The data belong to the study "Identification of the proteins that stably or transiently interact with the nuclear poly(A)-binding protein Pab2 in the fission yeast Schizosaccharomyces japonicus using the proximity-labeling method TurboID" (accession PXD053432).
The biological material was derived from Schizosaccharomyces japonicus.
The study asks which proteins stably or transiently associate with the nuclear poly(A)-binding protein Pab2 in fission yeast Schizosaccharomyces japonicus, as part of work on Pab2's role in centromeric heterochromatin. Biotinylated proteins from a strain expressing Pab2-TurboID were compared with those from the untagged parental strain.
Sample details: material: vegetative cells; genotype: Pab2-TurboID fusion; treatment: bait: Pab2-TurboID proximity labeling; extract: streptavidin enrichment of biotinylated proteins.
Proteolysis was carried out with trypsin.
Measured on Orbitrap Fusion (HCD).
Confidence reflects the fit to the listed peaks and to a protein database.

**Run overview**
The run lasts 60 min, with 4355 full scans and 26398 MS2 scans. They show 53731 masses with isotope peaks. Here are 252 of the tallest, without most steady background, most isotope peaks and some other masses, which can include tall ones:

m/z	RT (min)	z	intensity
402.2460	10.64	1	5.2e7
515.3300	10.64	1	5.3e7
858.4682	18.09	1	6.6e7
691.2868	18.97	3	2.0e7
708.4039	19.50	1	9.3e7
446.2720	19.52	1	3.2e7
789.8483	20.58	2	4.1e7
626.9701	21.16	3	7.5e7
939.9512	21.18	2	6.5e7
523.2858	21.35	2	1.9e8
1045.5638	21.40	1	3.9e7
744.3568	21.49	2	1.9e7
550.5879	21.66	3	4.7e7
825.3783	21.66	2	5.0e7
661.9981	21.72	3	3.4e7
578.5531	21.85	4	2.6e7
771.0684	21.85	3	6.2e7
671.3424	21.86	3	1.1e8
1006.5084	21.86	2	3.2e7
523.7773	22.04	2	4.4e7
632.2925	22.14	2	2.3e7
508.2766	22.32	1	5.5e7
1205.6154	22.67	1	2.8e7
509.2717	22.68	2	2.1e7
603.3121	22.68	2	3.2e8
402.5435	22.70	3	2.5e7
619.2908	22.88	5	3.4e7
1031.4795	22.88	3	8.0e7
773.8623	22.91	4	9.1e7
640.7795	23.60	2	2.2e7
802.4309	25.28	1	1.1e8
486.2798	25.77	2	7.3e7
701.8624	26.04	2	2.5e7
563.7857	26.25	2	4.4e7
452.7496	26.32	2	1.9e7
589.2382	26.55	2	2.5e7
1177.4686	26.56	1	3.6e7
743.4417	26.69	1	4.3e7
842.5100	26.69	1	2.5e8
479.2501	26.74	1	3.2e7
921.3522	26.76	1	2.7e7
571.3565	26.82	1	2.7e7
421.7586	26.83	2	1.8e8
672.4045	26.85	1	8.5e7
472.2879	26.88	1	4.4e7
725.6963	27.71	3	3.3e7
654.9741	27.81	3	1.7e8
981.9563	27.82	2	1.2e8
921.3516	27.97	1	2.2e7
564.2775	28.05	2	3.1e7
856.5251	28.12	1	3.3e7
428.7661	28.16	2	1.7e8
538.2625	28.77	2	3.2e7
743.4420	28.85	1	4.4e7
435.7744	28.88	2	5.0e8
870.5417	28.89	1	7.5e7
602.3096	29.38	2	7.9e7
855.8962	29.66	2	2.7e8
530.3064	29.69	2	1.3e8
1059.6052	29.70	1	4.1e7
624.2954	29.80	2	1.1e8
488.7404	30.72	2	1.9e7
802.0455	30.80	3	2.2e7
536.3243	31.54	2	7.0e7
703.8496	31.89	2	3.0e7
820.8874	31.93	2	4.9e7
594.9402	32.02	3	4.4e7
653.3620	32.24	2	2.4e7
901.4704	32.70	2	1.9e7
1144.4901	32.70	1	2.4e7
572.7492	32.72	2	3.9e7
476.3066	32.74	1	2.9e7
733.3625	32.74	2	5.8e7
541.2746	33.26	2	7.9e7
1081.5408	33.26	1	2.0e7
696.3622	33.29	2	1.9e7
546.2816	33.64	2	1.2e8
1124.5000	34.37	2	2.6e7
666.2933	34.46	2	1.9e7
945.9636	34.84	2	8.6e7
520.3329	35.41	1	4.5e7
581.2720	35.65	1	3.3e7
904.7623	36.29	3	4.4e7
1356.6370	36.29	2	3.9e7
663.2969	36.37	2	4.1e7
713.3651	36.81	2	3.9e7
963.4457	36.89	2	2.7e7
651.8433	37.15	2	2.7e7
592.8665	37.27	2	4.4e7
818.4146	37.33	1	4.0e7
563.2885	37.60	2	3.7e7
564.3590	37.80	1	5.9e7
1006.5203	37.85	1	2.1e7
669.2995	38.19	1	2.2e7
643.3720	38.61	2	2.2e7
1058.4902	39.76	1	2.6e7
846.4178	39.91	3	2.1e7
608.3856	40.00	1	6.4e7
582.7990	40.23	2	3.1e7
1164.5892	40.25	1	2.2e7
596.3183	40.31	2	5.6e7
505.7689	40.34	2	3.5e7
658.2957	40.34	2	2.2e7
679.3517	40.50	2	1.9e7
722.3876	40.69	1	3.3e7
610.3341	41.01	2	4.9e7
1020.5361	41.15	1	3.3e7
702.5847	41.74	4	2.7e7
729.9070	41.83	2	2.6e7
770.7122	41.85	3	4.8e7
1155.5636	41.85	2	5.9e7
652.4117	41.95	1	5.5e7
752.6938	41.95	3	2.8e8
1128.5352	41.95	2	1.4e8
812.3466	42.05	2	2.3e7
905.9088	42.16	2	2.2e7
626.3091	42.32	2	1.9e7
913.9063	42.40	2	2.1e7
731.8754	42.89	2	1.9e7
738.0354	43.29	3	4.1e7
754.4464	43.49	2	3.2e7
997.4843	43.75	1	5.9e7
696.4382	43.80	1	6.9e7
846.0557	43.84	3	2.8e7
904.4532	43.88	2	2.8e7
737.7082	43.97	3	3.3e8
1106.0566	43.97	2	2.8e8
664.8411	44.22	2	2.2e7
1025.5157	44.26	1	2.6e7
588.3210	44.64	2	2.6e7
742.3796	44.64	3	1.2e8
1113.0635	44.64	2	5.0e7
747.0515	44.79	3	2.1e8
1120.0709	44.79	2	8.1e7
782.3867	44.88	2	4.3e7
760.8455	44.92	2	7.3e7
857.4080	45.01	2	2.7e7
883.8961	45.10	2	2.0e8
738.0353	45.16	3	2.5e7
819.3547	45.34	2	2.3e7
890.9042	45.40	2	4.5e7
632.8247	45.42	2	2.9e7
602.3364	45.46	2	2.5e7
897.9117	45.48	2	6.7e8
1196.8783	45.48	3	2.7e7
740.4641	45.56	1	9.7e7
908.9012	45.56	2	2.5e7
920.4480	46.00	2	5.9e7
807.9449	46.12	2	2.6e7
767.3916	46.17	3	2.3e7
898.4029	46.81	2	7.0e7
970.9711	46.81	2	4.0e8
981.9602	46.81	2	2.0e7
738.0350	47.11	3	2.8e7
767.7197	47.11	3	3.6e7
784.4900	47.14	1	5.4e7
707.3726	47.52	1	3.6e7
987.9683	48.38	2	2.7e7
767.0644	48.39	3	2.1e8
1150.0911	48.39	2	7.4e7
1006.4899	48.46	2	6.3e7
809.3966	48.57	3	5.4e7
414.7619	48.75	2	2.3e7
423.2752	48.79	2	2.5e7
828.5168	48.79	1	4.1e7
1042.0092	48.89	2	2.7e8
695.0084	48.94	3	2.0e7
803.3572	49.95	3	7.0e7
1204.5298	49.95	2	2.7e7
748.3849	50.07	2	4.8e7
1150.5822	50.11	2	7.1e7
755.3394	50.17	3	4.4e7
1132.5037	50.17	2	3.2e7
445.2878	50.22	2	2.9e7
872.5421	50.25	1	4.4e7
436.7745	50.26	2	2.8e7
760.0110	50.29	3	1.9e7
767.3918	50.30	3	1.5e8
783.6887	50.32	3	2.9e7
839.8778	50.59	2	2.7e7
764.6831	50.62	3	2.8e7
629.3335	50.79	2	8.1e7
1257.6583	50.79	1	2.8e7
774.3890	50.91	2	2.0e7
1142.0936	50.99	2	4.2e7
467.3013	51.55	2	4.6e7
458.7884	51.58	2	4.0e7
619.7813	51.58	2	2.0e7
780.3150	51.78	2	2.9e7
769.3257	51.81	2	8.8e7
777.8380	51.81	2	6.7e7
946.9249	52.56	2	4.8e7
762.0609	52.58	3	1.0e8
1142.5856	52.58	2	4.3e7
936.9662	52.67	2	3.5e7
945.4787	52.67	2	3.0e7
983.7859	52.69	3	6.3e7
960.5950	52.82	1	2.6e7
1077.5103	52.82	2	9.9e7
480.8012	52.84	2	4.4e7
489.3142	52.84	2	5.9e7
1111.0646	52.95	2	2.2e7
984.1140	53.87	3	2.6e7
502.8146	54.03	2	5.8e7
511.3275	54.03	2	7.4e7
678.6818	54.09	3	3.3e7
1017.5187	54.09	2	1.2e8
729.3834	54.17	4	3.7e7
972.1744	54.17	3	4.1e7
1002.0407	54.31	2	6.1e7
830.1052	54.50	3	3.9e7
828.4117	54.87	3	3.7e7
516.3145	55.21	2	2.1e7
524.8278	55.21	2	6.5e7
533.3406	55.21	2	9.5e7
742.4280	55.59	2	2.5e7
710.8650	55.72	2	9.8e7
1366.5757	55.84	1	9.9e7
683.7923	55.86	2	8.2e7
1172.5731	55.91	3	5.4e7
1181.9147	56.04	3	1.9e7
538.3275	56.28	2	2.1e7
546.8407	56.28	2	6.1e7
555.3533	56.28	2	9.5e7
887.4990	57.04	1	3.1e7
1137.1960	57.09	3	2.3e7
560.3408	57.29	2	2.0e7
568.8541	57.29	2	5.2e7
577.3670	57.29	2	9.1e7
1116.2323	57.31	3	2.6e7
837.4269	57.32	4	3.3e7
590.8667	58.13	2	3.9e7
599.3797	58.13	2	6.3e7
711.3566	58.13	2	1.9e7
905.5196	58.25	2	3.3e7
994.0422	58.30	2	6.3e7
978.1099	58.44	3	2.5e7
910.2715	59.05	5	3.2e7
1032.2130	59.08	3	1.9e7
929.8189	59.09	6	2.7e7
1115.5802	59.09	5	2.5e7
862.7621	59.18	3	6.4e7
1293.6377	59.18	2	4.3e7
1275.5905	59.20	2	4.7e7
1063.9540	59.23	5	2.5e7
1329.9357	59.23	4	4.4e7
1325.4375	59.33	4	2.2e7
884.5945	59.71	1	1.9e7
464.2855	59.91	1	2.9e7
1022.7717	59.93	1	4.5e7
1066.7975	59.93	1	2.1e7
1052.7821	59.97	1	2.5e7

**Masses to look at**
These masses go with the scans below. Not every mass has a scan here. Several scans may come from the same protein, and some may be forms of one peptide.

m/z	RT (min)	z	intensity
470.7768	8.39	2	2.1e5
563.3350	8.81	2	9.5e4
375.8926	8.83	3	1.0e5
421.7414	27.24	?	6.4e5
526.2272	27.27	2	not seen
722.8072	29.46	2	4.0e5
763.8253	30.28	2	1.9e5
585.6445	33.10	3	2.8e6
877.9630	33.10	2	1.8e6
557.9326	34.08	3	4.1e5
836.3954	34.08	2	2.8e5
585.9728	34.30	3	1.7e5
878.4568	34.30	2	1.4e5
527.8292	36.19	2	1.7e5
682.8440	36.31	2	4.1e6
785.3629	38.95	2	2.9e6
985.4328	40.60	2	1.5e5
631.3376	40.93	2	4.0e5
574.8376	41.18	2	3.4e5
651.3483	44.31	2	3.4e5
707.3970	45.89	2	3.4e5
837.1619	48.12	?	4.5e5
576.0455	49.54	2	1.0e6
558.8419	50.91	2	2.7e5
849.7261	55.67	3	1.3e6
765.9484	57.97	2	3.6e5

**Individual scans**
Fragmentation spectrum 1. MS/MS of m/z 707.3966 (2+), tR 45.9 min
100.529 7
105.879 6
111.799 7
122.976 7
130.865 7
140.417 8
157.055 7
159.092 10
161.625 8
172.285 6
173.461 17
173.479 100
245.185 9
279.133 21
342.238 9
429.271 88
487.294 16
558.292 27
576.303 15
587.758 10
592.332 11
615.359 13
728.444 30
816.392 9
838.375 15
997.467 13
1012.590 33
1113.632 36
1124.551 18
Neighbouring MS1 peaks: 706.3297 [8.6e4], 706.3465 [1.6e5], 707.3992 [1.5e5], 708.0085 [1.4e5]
Call: GATATGNILQALQR
Confidence in the match: 90%
Fragment matches:
m/z 487.294: y4
m/z 615.359: y5
m/z 728.444: y6
m/z 1012.590: y9
m/z 1113.632: y10

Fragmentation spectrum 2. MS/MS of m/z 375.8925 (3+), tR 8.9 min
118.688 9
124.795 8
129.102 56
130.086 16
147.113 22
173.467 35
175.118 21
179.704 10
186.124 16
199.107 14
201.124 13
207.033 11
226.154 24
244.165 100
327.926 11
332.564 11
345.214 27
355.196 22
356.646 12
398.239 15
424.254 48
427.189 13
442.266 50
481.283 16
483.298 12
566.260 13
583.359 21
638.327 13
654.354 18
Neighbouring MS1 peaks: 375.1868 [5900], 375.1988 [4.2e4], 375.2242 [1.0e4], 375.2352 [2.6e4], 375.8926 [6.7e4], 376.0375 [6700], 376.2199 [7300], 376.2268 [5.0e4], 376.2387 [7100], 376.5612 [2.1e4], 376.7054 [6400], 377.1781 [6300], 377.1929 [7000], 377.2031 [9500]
Call: GKKPTATPTPK
Confidence in the match: 99%
Fragment matches:
m/z 129.102: y1-H2O
m/z 130.086: y1-NH3
m/z 147.113: y1
m/z 186.124: b2
m/z 199.107: int(PT)
m/z 226.154: y2-H2O
m/z 244.165: y2
m/z 345.214: y3
m/z 398.239: int(KPTA)
m/z 424.254: y4-H2O
m/z 442.266: y4
m/z 583.359: b6

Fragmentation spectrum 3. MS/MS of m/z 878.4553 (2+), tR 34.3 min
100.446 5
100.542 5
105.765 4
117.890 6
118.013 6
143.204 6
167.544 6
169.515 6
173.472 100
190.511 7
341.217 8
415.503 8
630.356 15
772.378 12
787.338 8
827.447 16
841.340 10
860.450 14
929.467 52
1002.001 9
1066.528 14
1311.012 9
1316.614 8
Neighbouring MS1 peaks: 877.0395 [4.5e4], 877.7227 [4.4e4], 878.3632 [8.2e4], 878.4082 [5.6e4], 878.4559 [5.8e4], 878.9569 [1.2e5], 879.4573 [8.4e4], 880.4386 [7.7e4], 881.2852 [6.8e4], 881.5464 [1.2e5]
Call: VIQVSYHPSN(deam)NELVR
Confidence in the match: 85%
Fragment matches:
m/z 341.217: b3
m/z 630.356: y5
m/z 772.378: y13++
m/z 827.447: b7
m/z 929.467: y8
m/z 1066.528: y9
m/z 1316.614: y11

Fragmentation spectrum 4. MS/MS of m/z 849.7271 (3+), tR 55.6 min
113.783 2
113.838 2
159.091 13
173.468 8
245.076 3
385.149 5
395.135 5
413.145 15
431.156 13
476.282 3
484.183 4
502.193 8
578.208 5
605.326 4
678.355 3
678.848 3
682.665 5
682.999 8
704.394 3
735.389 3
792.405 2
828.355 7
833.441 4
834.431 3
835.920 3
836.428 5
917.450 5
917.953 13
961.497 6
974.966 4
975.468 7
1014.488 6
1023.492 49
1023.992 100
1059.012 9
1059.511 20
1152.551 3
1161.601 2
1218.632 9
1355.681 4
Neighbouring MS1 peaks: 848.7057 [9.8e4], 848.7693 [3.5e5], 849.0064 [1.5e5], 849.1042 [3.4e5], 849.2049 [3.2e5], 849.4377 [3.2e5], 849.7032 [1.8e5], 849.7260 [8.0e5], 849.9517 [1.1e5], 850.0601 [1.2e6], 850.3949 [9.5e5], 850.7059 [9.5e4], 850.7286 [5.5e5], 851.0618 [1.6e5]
Call: EDWAPDYSDLHGSIQEVETSLR
Confidence in the match: 99%
Fragment matches:
m/z 159.091: immonium W
m/z 245.076: b2
m/z 413.145: b3-H2O
m/z 431.156: b3
m/z 476.282: y4
m/z 484.183: b4-H2O
m/z 502.193: b4
m/z 578.208: int(PDYSD)
m/z 605.326: y5
m/z 678.355: y12++
m/z 704.394: y6
m/z 792.405: y14++
m/z 833.441: y7
m/z 835.920: y15++
m/z 836.428: y15++ iso1
m/z 917.450: y16++
m/z 961.497: y8
m/z 974.966: y17++
m/z 975.468: y17++ iso1
m/z 1014.488: y18-H2O++
m/z 1023.492: y18++
m/z 1023.992: y18++ iso1
m/z 1059.012: y19++
m/z 1059.511: y19++ iso1
m/z 1161.601: y10
m/z 1218.632: y11
m/z 1355.681: y12

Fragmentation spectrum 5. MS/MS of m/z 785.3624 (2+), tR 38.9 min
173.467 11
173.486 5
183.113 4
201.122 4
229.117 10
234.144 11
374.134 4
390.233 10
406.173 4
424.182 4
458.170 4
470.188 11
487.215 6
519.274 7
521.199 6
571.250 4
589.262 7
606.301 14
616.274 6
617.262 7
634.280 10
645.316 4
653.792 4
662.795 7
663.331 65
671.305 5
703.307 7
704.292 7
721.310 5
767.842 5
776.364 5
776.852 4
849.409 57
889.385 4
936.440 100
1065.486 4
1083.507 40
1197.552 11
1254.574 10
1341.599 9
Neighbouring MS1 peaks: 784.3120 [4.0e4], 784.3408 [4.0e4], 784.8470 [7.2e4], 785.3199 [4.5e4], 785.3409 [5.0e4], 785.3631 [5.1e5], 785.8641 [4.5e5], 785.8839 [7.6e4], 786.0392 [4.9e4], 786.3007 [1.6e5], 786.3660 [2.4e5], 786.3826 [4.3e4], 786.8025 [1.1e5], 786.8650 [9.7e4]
Call: LDSGNFSWGSEGVSK
Confidence in the match: 99%
Fragment matches:
m/z 201.122: a2
m/z 229.117: b2
m/z 234.144: y2
m/z 390.233: y4
m/z 406.173: int(SGNF)
m/z 470.188: b5-NH3
m/z 487.215: b5
m/z 519.274: y5
m/z 606.301: y6
m/z 616.274: b6-H2O
m/z 617.262: b6-NH3
m/z 634.280: b6
m/z 645.316: y7-H2O
m/z 662.795: y13-NH3++
m/z 663.331: y7
m/z 671.305: y13++
m/z 703.307: b7-H2O
m/z 704.292: b7-NH3
m/z 721.310: b7
m/z 776.364: precursor-H2O++
m/z 776.852: precursor-NH3++
m/z 849.409: y8
m/z 889.385: b8-H2O
m/z 936.440: y9
m/z 1065.486: y10-H2O
m/z 1083.507: y10
m/z 1197.552: y11
m/z 1254.574: y12
m/z 1341.599: y13

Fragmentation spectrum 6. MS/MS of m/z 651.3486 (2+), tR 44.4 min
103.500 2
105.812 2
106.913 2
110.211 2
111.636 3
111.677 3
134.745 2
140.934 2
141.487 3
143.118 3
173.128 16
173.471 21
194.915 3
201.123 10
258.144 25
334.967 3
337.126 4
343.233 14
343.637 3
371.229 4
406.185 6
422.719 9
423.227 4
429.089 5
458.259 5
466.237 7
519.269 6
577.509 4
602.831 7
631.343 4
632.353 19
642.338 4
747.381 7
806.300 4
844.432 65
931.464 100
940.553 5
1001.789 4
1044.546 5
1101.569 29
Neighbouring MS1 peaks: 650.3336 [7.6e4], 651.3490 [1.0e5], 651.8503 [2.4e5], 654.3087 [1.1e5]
Call: SLGISPDLIAC(cam)R
Confidence in the match: 99%
Fragment matches:
m/z 173.128: a2
m/z 201.123: b2
m/z 258.144: b3
m/z 343.233: a4
m/z 371.229: b4
m/z 406.185: y3
m/z 422.719: y7++
m/z 458.259: b5
m/z 466.237: y8++
m/z 519.269: y4
m/z 632.353: y5
m/z 642.338: precursor-H2O++
m/z 747.381: y6
m/z 844.432: y7
m/z 931.464: y8
m/z 1044.546: y9
m/z 1101.569: y10

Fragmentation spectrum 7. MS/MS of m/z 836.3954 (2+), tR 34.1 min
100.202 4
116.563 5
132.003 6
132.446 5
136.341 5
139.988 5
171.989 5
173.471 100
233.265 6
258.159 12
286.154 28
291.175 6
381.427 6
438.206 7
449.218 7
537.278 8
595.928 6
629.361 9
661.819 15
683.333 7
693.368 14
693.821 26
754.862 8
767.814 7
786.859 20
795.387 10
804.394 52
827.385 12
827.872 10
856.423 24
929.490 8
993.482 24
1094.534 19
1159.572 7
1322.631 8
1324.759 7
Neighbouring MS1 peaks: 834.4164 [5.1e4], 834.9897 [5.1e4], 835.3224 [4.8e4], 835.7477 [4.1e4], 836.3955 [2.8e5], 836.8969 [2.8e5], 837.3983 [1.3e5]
Call: VWYETHYGVVM(ox)GSK
Confidence in the match: 99%
Fragment matches:
m/z 258.159: a2
m/z 286.154: b2
m/z 438.206: y4
m/z 449.218: b3
m/z 537.278: y5
m/z 629.361: y7-CH4SO
m/z 661.819: y12-CH4SO++
m/z 693.368: y7
m/z 693.821: y12++
m/z 754.862: y13-CH4SO++
m/z 786.859: y13++
m/z 804.394: precursor-CH4SO++
m/z 827.385: precursor-H2O++
m/z 827.872: precursor-NH3++
m/z 856.423: y8
m/z 929.490: y9-CH4SO
m/z 993.482: y9
m/z 1094.534: y10
m/z 1159.572: y11-CH4SO
m/z 1322.631: y12-CH4SO

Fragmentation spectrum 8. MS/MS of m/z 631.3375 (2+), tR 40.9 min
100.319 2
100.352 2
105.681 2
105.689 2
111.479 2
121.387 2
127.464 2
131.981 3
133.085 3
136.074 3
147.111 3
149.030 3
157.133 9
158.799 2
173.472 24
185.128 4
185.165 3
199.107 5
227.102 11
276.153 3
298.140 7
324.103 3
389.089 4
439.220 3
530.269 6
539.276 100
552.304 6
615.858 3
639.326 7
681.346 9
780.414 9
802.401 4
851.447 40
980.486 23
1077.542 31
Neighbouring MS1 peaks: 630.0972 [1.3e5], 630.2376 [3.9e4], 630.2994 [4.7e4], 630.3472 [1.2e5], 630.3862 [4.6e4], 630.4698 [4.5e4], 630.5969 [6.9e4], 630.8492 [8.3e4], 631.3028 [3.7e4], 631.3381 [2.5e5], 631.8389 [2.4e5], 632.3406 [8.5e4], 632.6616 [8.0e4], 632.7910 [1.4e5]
Call: ALPEAVELYEK
Confidence in the match: 99%
Fragment matches:
m/z 136.074: immonium Y
m/z 147.111: y1
m/z 157.133: a2
m/z 185.128: b2
m/z 199.107: int(PE-CO)
m/z 227.102: int(PE)
m/z 276.153: y2
m/z 298.140: int(PEA)
m/z 439.220: y3
m/z 530.269: y9-H2O++
m/z 539.276: y9++
m/z 552.304: y4
m/z 681.346: y5
m/z 780.414: y6
m/z 851.447: y7
m/z 980.486: y8
m/z 1077.542: y9

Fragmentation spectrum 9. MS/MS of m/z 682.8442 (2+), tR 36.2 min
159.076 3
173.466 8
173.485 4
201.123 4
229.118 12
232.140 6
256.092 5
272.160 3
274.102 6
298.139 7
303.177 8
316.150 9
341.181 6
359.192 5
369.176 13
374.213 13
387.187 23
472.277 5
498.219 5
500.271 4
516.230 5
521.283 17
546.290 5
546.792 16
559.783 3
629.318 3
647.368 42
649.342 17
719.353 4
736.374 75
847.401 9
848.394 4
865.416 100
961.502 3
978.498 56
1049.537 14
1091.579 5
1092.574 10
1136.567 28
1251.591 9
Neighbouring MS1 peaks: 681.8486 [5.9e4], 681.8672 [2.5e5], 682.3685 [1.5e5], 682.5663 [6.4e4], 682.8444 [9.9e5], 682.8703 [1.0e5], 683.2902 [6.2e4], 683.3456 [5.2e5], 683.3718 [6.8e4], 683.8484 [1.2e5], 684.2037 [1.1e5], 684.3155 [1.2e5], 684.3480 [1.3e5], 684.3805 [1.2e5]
Call: IDSALESQFAAGR
Confidence in the match: 99%
Fragment matches:
m/z 159.076: int(SA)
m/z 201.123: a2
m/z 229.118: b2
m/z 232.140: y2
m/z 256.092: int(DSA-H2O)
m/z 272.160: int(SAL)
m/z 274.102: int(DSA)
m/z 298.139: b3-H2O
m/z 303.177: y3
m/z 316.150: b3
m/z 359.192: a4
m/z 369.176: b4-H2O
m/z 374.213: y4
m/z 387.187: b4
m/z 472.277: a5
m/z 500.271: b5
m/z 521.283: y5
m/z 559.783: y11-H2O++
m/z 629.318: b6
m/z 649.342: y6
m/z 719.353: y7-NH3
m/z 736.374: y7
m/z 847.401: y8-H2O
m/z 848.394: y8-NH3
m/z 865.416: y8
m/z 978.498: y9
m/z 1049.537: y10
m/z 1136.567: y11
m/z 1251.591: y12

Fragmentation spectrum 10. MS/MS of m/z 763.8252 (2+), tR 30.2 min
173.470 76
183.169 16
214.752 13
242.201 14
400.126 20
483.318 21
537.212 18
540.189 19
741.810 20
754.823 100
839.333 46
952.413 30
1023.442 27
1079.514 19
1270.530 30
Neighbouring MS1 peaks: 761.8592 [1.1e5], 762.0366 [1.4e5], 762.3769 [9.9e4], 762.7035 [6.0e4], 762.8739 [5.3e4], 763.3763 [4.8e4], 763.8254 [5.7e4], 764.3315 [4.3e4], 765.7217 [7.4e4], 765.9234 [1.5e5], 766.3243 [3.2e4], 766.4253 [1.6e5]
Call: QQC(cam)SAIDEEFDGK
Confidence in the match: 90%
Fragment matches:
m/z 400.126: b3-NH3
m/z 754.823: precursor-H2O++
m/z 839.333: y7
m/z 952.413: y8
m/z 1270.530: y11

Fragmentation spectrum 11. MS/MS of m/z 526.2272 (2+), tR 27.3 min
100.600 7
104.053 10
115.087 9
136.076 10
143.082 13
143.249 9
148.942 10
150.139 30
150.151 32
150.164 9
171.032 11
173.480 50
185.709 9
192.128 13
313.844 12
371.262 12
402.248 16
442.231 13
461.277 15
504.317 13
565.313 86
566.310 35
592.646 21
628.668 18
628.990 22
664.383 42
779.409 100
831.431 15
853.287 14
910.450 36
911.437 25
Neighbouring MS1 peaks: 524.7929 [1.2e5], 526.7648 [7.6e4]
Call: not identified

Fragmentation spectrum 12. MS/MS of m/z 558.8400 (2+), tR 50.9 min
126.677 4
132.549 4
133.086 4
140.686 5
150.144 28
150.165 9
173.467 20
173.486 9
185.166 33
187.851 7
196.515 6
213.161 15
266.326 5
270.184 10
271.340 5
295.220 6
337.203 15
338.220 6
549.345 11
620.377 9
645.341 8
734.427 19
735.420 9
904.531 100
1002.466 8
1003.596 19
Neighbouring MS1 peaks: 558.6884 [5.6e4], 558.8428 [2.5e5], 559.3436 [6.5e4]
Call: IVGLNAAAFLK
Confidence in the match: 99%
Fragment matches:
m/z 185.166: a2
m/z 213.161: b2
m/z 270.184: b3
m/z 549.345: y5
m/z 620.377: y6
m/z 734.427: y7
m/z 904.531: y9
m/z 1003.596: y10

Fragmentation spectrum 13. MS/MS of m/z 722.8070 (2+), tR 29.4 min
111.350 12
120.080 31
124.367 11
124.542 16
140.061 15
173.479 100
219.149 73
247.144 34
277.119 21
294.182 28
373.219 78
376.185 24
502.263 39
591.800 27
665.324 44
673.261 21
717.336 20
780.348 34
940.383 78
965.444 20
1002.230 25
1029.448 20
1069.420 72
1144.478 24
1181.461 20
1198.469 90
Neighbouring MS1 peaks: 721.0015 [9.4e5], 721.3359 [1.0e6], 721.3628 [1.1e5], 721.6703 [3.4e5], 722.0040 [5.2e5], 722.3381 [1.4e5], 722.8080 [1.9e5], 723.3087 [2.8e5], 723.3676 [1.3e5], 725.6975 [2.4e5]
Call: VFEEC(cam)DYEPTR
Confidence in the match: 99%
Fragment matches:
m/z 120.080: immonium F
m/z 219.149: a2
m/z 247.144: b2
m/z 277.119: int(FE)
m/z 373.219: y3
m/z 376.185: b3
m/z 502.263: y4
m/z 665.324: y5
m/z 673.261: y10++
m/z 780.348: y6
m/z 940.383: y7
m/z 1069.420: y8
m/z 1198.469: y9

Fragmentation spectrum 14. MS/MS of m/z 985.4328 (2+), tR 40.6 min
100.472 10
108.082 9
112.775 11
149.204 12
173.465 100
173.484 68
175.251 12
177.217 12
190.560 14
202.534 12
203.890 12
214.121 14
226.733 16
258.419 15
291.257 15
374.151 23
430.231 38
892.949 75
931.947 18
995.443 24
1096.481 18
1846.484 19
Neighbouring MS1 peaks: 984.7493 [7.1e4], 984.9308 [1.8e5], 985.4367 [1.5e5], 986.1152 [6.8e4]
Call: NVC(cam)GIEEATSSEFDPDAK selected as M+1
Confidence in the match: 90%
Fragment matches:
m/z 214.121: b2
m/z 374.151: b3
m/z 430.231: y4
m/z 995.443: y9
m/z 1096.481: y10

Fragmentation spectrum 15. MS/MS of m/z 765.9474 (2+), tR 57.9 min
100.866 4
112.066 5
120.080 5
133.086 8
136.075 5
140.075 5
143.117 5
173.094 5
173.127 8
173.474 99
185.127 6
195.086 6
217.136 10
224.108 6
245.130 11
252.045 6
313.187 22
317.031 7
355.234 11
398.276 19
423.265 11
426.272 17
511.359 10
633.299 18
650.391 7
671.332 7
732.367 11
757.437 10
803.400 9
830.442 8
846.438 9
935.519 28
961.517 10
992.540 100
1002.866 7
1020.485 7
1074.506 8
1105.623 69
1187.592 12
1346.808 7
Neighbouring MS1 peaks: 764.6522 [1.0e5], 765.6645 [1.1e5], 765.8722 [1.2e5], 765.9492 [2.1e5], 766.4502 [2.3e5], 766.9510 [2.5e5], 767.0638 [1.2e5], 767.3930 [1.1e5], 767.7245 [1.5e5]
Call: LAAGILGGLDNIYIK
Confidence in the match: 99%
Fragment matches:
m/z 136.075: immonium Y
m/z 185.127: b2
m/z 313.187: b4
m/z 355.234: int(AGIL)
m/z 398.276: a5
m/z 423.265: y3
m/z 426.272: b5
m/z 650.391: y5
m/z 757.437: precursor-NH3++
m/z 935.519: y8
m/z 992.540: y9
m/z 1105.623: y10

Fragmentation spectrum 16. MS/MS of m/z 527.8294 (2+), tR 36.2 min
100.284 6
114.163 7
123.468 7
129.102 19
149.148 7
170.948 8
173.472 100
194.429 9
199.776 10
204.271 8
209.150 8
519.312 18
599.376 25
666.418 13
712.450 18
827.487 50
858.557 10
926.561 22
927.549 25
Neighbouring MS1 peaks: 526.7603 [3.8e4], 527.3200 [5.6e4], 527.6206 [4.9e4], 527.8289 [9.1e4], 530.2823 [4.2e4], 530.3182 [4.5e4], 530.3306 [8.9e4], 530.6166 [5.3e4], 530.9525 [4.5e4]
Call: KVDLPLIEK
Confidence in the match: 99%
Fragment matches:
m/z 129.102: y1-H2O
m/z 519.312: precursor-NH3++
m/z 599.376: y5
m/z 666.418: b6
m/z 827.487: y7
m/z 926.561: y8

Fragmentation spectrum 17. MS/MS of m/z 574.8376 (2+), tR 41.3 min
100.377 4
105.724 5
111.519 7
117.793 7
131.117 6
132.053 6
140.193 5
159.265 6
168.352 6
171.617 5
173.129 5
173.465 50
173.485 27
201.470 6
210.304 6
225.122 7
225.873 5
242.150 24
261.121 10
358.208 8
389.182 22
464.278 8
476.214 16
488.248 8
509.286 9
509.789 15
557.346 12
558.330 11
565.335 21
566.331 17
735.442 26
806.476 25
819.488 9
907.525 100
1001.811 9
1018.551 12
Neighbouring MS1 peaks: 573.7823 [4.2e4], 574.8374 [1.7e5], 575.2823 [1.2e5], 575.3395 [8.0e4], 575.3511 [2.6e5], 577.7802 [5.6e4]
Call: IQTAGLTFIGK
Confidence in the match: 99%
Fragment matches:
m/z 225.122: b2-NH3
m/z 242.150: b2
m/z 509.286: y10-H2O++
m/z 565.335: y5
m/z 735.442: y7
m/z 806.476: y8
m/z 907.525: y9
m/z 1018.551: y10-NH3

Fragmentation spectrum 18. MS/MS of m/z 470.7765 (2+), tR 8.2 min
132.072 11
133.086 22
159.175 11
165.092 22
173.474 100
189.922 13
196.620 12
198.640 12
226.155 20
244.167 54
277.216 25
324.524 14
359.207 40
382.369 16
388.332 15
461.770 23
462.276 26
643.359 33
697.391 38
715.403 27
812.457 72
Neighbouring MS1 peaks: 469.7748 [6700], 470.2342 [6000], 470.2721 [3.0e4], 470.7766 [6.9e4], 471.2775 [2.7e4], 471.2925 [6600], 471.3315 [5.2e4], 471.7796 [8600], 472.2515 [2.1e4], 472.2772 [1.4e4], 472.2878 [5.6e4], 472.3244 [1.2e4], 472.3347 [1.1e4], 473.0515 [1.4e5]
Call: KPTATPTPK
Confidence in the match: 90%
Fragment matches:
m/z 226.155: b2
m/z 244.167: y2
m/z 461.770: precursor-H2O++
m/z 462.276: precursor-H2O++ iso1
m/z 697.391: b7
m/z 715.403: y7
m/z 812.457: y8

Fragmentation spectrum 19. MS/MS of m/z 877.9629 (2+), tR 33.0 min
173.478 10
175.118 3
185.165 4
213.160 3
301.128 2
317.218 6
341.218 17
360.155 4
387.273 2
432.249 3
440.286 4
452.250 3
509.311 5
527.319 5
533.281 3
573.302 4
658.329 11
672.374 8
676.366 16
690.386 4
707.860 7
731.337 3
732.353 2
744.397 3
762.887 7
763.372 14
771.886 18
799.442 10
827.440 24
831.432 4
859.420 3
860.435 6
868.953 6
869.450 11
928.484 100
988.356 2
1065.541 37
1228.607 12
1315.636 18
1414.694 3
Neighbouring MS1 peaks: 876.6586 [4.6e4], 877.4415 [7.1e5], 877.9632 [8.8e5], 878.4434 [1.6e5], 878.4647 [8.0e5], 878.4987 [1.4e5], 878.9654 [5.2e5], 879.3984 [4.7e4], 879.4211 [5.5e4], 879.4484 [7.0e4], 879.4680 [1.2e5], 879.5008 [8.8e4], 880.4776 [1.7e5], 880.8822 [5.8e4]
Compared with scan 3, the neutral mass is about 0.98 Da lighter. The peaks in common include scan 3's b3 and b7. Shifted by that mass, divided by the ion's charge: scan 3's y8 to 928.484, y9 to 1065.541, y11 to 1315.636, y13++ to 771.886.
Call: VIQVSYHPSNNELVR
Confidence in the match: 99%
Fragment matches:
m/z 175.118: y1
m/z 185.165: a2
m/z 213.160: b2
m/z 301.128: int(YH)
m/z 341.218: b3
m/z 387.273: y3
m/z 440.286: b4
m/z 509.311: b5-H2O
m/z 527.319: b5
m/z 533.281: y9++
m/z 658.329: y11++
m/z 672.374: b6-H2O
m/z 690.386: b6
m/z 707.860: y12++
m/z 744.397: y6
m/z 762.887: y13-H2O++
m/z 763.372: y13-NH3++
m/z 771.886: y13++
m/z 799.442: a7
m/z 827.440: b7
m/z 831.432: y7
m/z 868.953: precursor-H2O++
m/z 869.450: precursor-NH3++
m/z 928.484: y8
m/z 1065.541: y9
m/z 1228.607: y10
m/z 1315.636: y11
m/z 1414.694: y12

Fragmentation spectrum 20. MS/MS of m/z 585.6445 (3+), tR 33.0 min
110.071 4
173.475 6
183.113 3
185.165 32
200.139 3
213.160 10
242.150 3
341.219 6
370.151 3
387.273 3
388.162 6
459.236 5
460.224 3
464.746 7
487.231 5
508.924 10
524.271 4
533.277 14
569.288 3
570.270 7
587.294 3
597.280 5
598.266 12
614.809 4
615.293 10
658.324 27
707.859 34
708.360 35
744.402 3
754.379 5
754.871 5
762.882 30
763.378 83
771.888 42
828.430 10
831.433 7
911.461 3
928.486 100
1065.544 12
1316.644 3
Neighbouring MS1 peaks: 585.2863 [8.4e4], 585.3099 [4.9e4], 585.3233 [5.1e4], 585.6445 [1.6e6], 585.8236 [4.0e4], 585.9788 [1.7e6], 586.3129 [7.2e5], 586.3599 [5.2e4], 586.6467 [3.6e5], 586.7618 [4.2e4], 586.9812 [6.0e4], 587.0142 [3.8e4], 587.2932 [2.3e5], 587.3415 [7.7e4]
The same neutral mass as scan 19, in a different charge state and at about the same time. Recurring here: that scan's y6, y7, y8, y9, y9++, y11++, y12++ and y13++.
Call: VIQVSYHPSNNELVR
Confidence in the match: 99%
Fragment matches:
m/z 110.071: immonium H
m/z 185.165: a2
m/z 213.160: b2
m/z 242.150: int(IQ)
m/z 341.219: b3
m/z 370.151: int(SYH-H2O)
m/z 387.273: y3
m/z 388.162: int(SYH)
m/z 464.746: y8++
m/z 487.231: int(VSYH)
m/z 524.271: y9-H2O++
m/z 533.277: y9++
m/z 614.809: y10++
m/z 658.324: y11++
m/z 707.859: y12++
m/z 708.360: y12++ iso1
m/z 744.402: y6
m/z 762.882: y13-H2O++
m/z 763.378: y13-NH3++
m/z 771.888: y13++
m/z 828.430: y14++
m/z 831.433: y7
m/z 911.461: y8-NH3
m/z 928.486: y8
m/z 1065.544: y9

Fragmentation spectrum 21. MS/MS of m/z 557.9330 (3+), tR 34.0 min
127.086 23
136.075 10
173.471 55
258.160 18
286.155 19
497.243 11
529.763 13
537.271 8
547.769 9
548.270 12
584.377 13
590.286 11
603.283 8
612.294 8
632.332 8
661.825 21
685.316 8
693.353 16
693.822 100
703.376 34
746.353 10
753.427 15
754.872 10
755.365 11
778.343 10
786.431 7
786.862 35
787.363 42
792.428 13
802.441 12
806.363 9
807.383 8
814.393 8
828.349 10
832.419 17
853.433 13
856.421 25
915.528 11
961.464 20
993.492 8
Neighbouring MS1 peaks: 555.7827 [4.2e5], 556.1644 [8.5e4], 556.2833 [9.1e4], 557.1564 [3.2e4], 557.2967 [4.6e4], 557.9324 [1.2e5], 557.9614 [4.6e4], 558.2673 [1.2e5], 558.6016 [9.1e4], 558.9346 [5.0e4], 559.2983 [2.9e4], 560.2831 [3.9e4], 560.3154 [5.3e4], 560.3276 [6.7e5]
The same neutral mass as scan 7, at another charge and at about the same time. The peaks in common include that scan's b2, y5, y7, y8, y9, y12++ and y13++.
Call: VWYETHYGVVM(ox)GSK
Confidence in the match: 99%
Fragment matches:
m/z 136.075: immonium Y
m/z 258.160: a2
m/z 286.155: b2
m/z 497.243: y9++
m/z 537.271: y5
m/z 547.769: y10++
m/z 603.283: y11-H2O++
m/z 612.294: y11++
m/z 661.825: y12-CH4SO++
m/z 685.316: y12-NH3++
m/z 693.353: y7
m/z 693.822: y12++
m/z 778.343: y13-NH3++
m/z 786.862: y13++
m/z 787.363: y13++ iso1
m/z 792.428: y8-CH4SO
m/z 856.421: y8
m/z 993.492: y9

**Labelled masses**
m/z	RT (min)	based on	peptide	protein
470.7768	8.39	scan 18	KPTATPTPK	rps8b
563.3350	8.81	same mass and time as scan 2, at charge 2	GKKPTATPTPK	rps8b
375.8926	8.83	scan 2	GKKPTATPTPK	rps8b
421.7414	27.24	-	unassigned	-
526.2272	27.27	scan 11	unassigned	-
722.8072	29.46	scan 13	VFEEC(cam)DYEPTR	protein-tyrosine-phosphatase (B6JZX3)
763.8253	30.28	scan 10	QQC(cam)SAIDEEFDGK	vma4
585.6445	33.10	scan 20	VIQVSYHPSNNELVR	rps8b
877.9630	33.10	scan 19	VIQVSYHPSNNELVR	rps8b
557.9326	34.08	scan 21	VWYETHYGVVM(ox)GSK	rps8b
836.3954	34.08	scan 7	VWYETHYGVVM(ox)GSK	rps8b
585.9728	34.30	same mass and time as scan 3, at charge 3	VIQVSYHPSN(deam)NELVR	rps8b
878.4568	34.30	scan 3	VIQVSYHPSN(deam)NELVR	rps8b
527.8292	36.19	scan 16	KVDLPLIEK	vma4
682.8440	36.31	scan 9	IDSALESQFAAGR	rps8b
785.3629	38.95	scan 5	LDSGNFSWGSEGVSK	rps8b
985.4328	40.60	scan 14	NVC(cam)GIEEATSSEFDPDAK selected as M+1	cts1
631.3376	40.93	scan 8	ALPEAVELYEK	vma4
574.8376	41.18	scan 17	IQTAGLTFIGK	cts1
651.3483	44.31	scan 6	SLGISPDLIAC(cam)R	cts1
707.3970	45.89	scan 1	GATATGNILQALQR	protein-tyrosine-phosphatase (B6JZX3)
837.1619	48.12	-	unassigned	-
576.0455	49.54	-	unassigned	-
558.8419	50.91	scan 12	IVGLNAAAFLK	fib1
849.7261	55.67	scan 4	EDWAPDYSDLHGSIQEVETSLR	protein-tyrosine-phosphatase (B6JZX3)
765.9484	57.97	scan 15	LAAGILGGLDNIYIK	fib1

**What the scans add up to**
- Scans 1, 4 and 13: 3 peptides of protein-tyrosine-phosphatase (SJAG_01161, B6JZX3). These scans cover residues 4-25, 185-195 and 338-351 of its 352 residues.
- Scans 2, 3, 5, 7, 9, 18, 19, 20 and 21: 6 peptides of 40S ribosomal protein S8 (rps8b, B6K5Q4). These scans cover residues 60-74, 78-92, 111-135 and 152-164 of its 200 residues.
- Scans 6, 14 and 17: 3 peptides of CTP synthase (cts1, B6K8E6). These scans cover residues 204-215, 361-378 and 443-453 of its 540 residues.
- Scans 8, 10 and 16: 3 peptides of V-type ATPase V1 subunit E (vma4, B6JV12). These scans cover residues 48-60 and 138-157 of its 227 residues.
- Scans 12 and 15: 2 peptides of rRNA 2'-O-methyltransferase fibrillarin (fib1, B6JX17). These scans cover residues 126-140 and 227-237 of its 299 residues.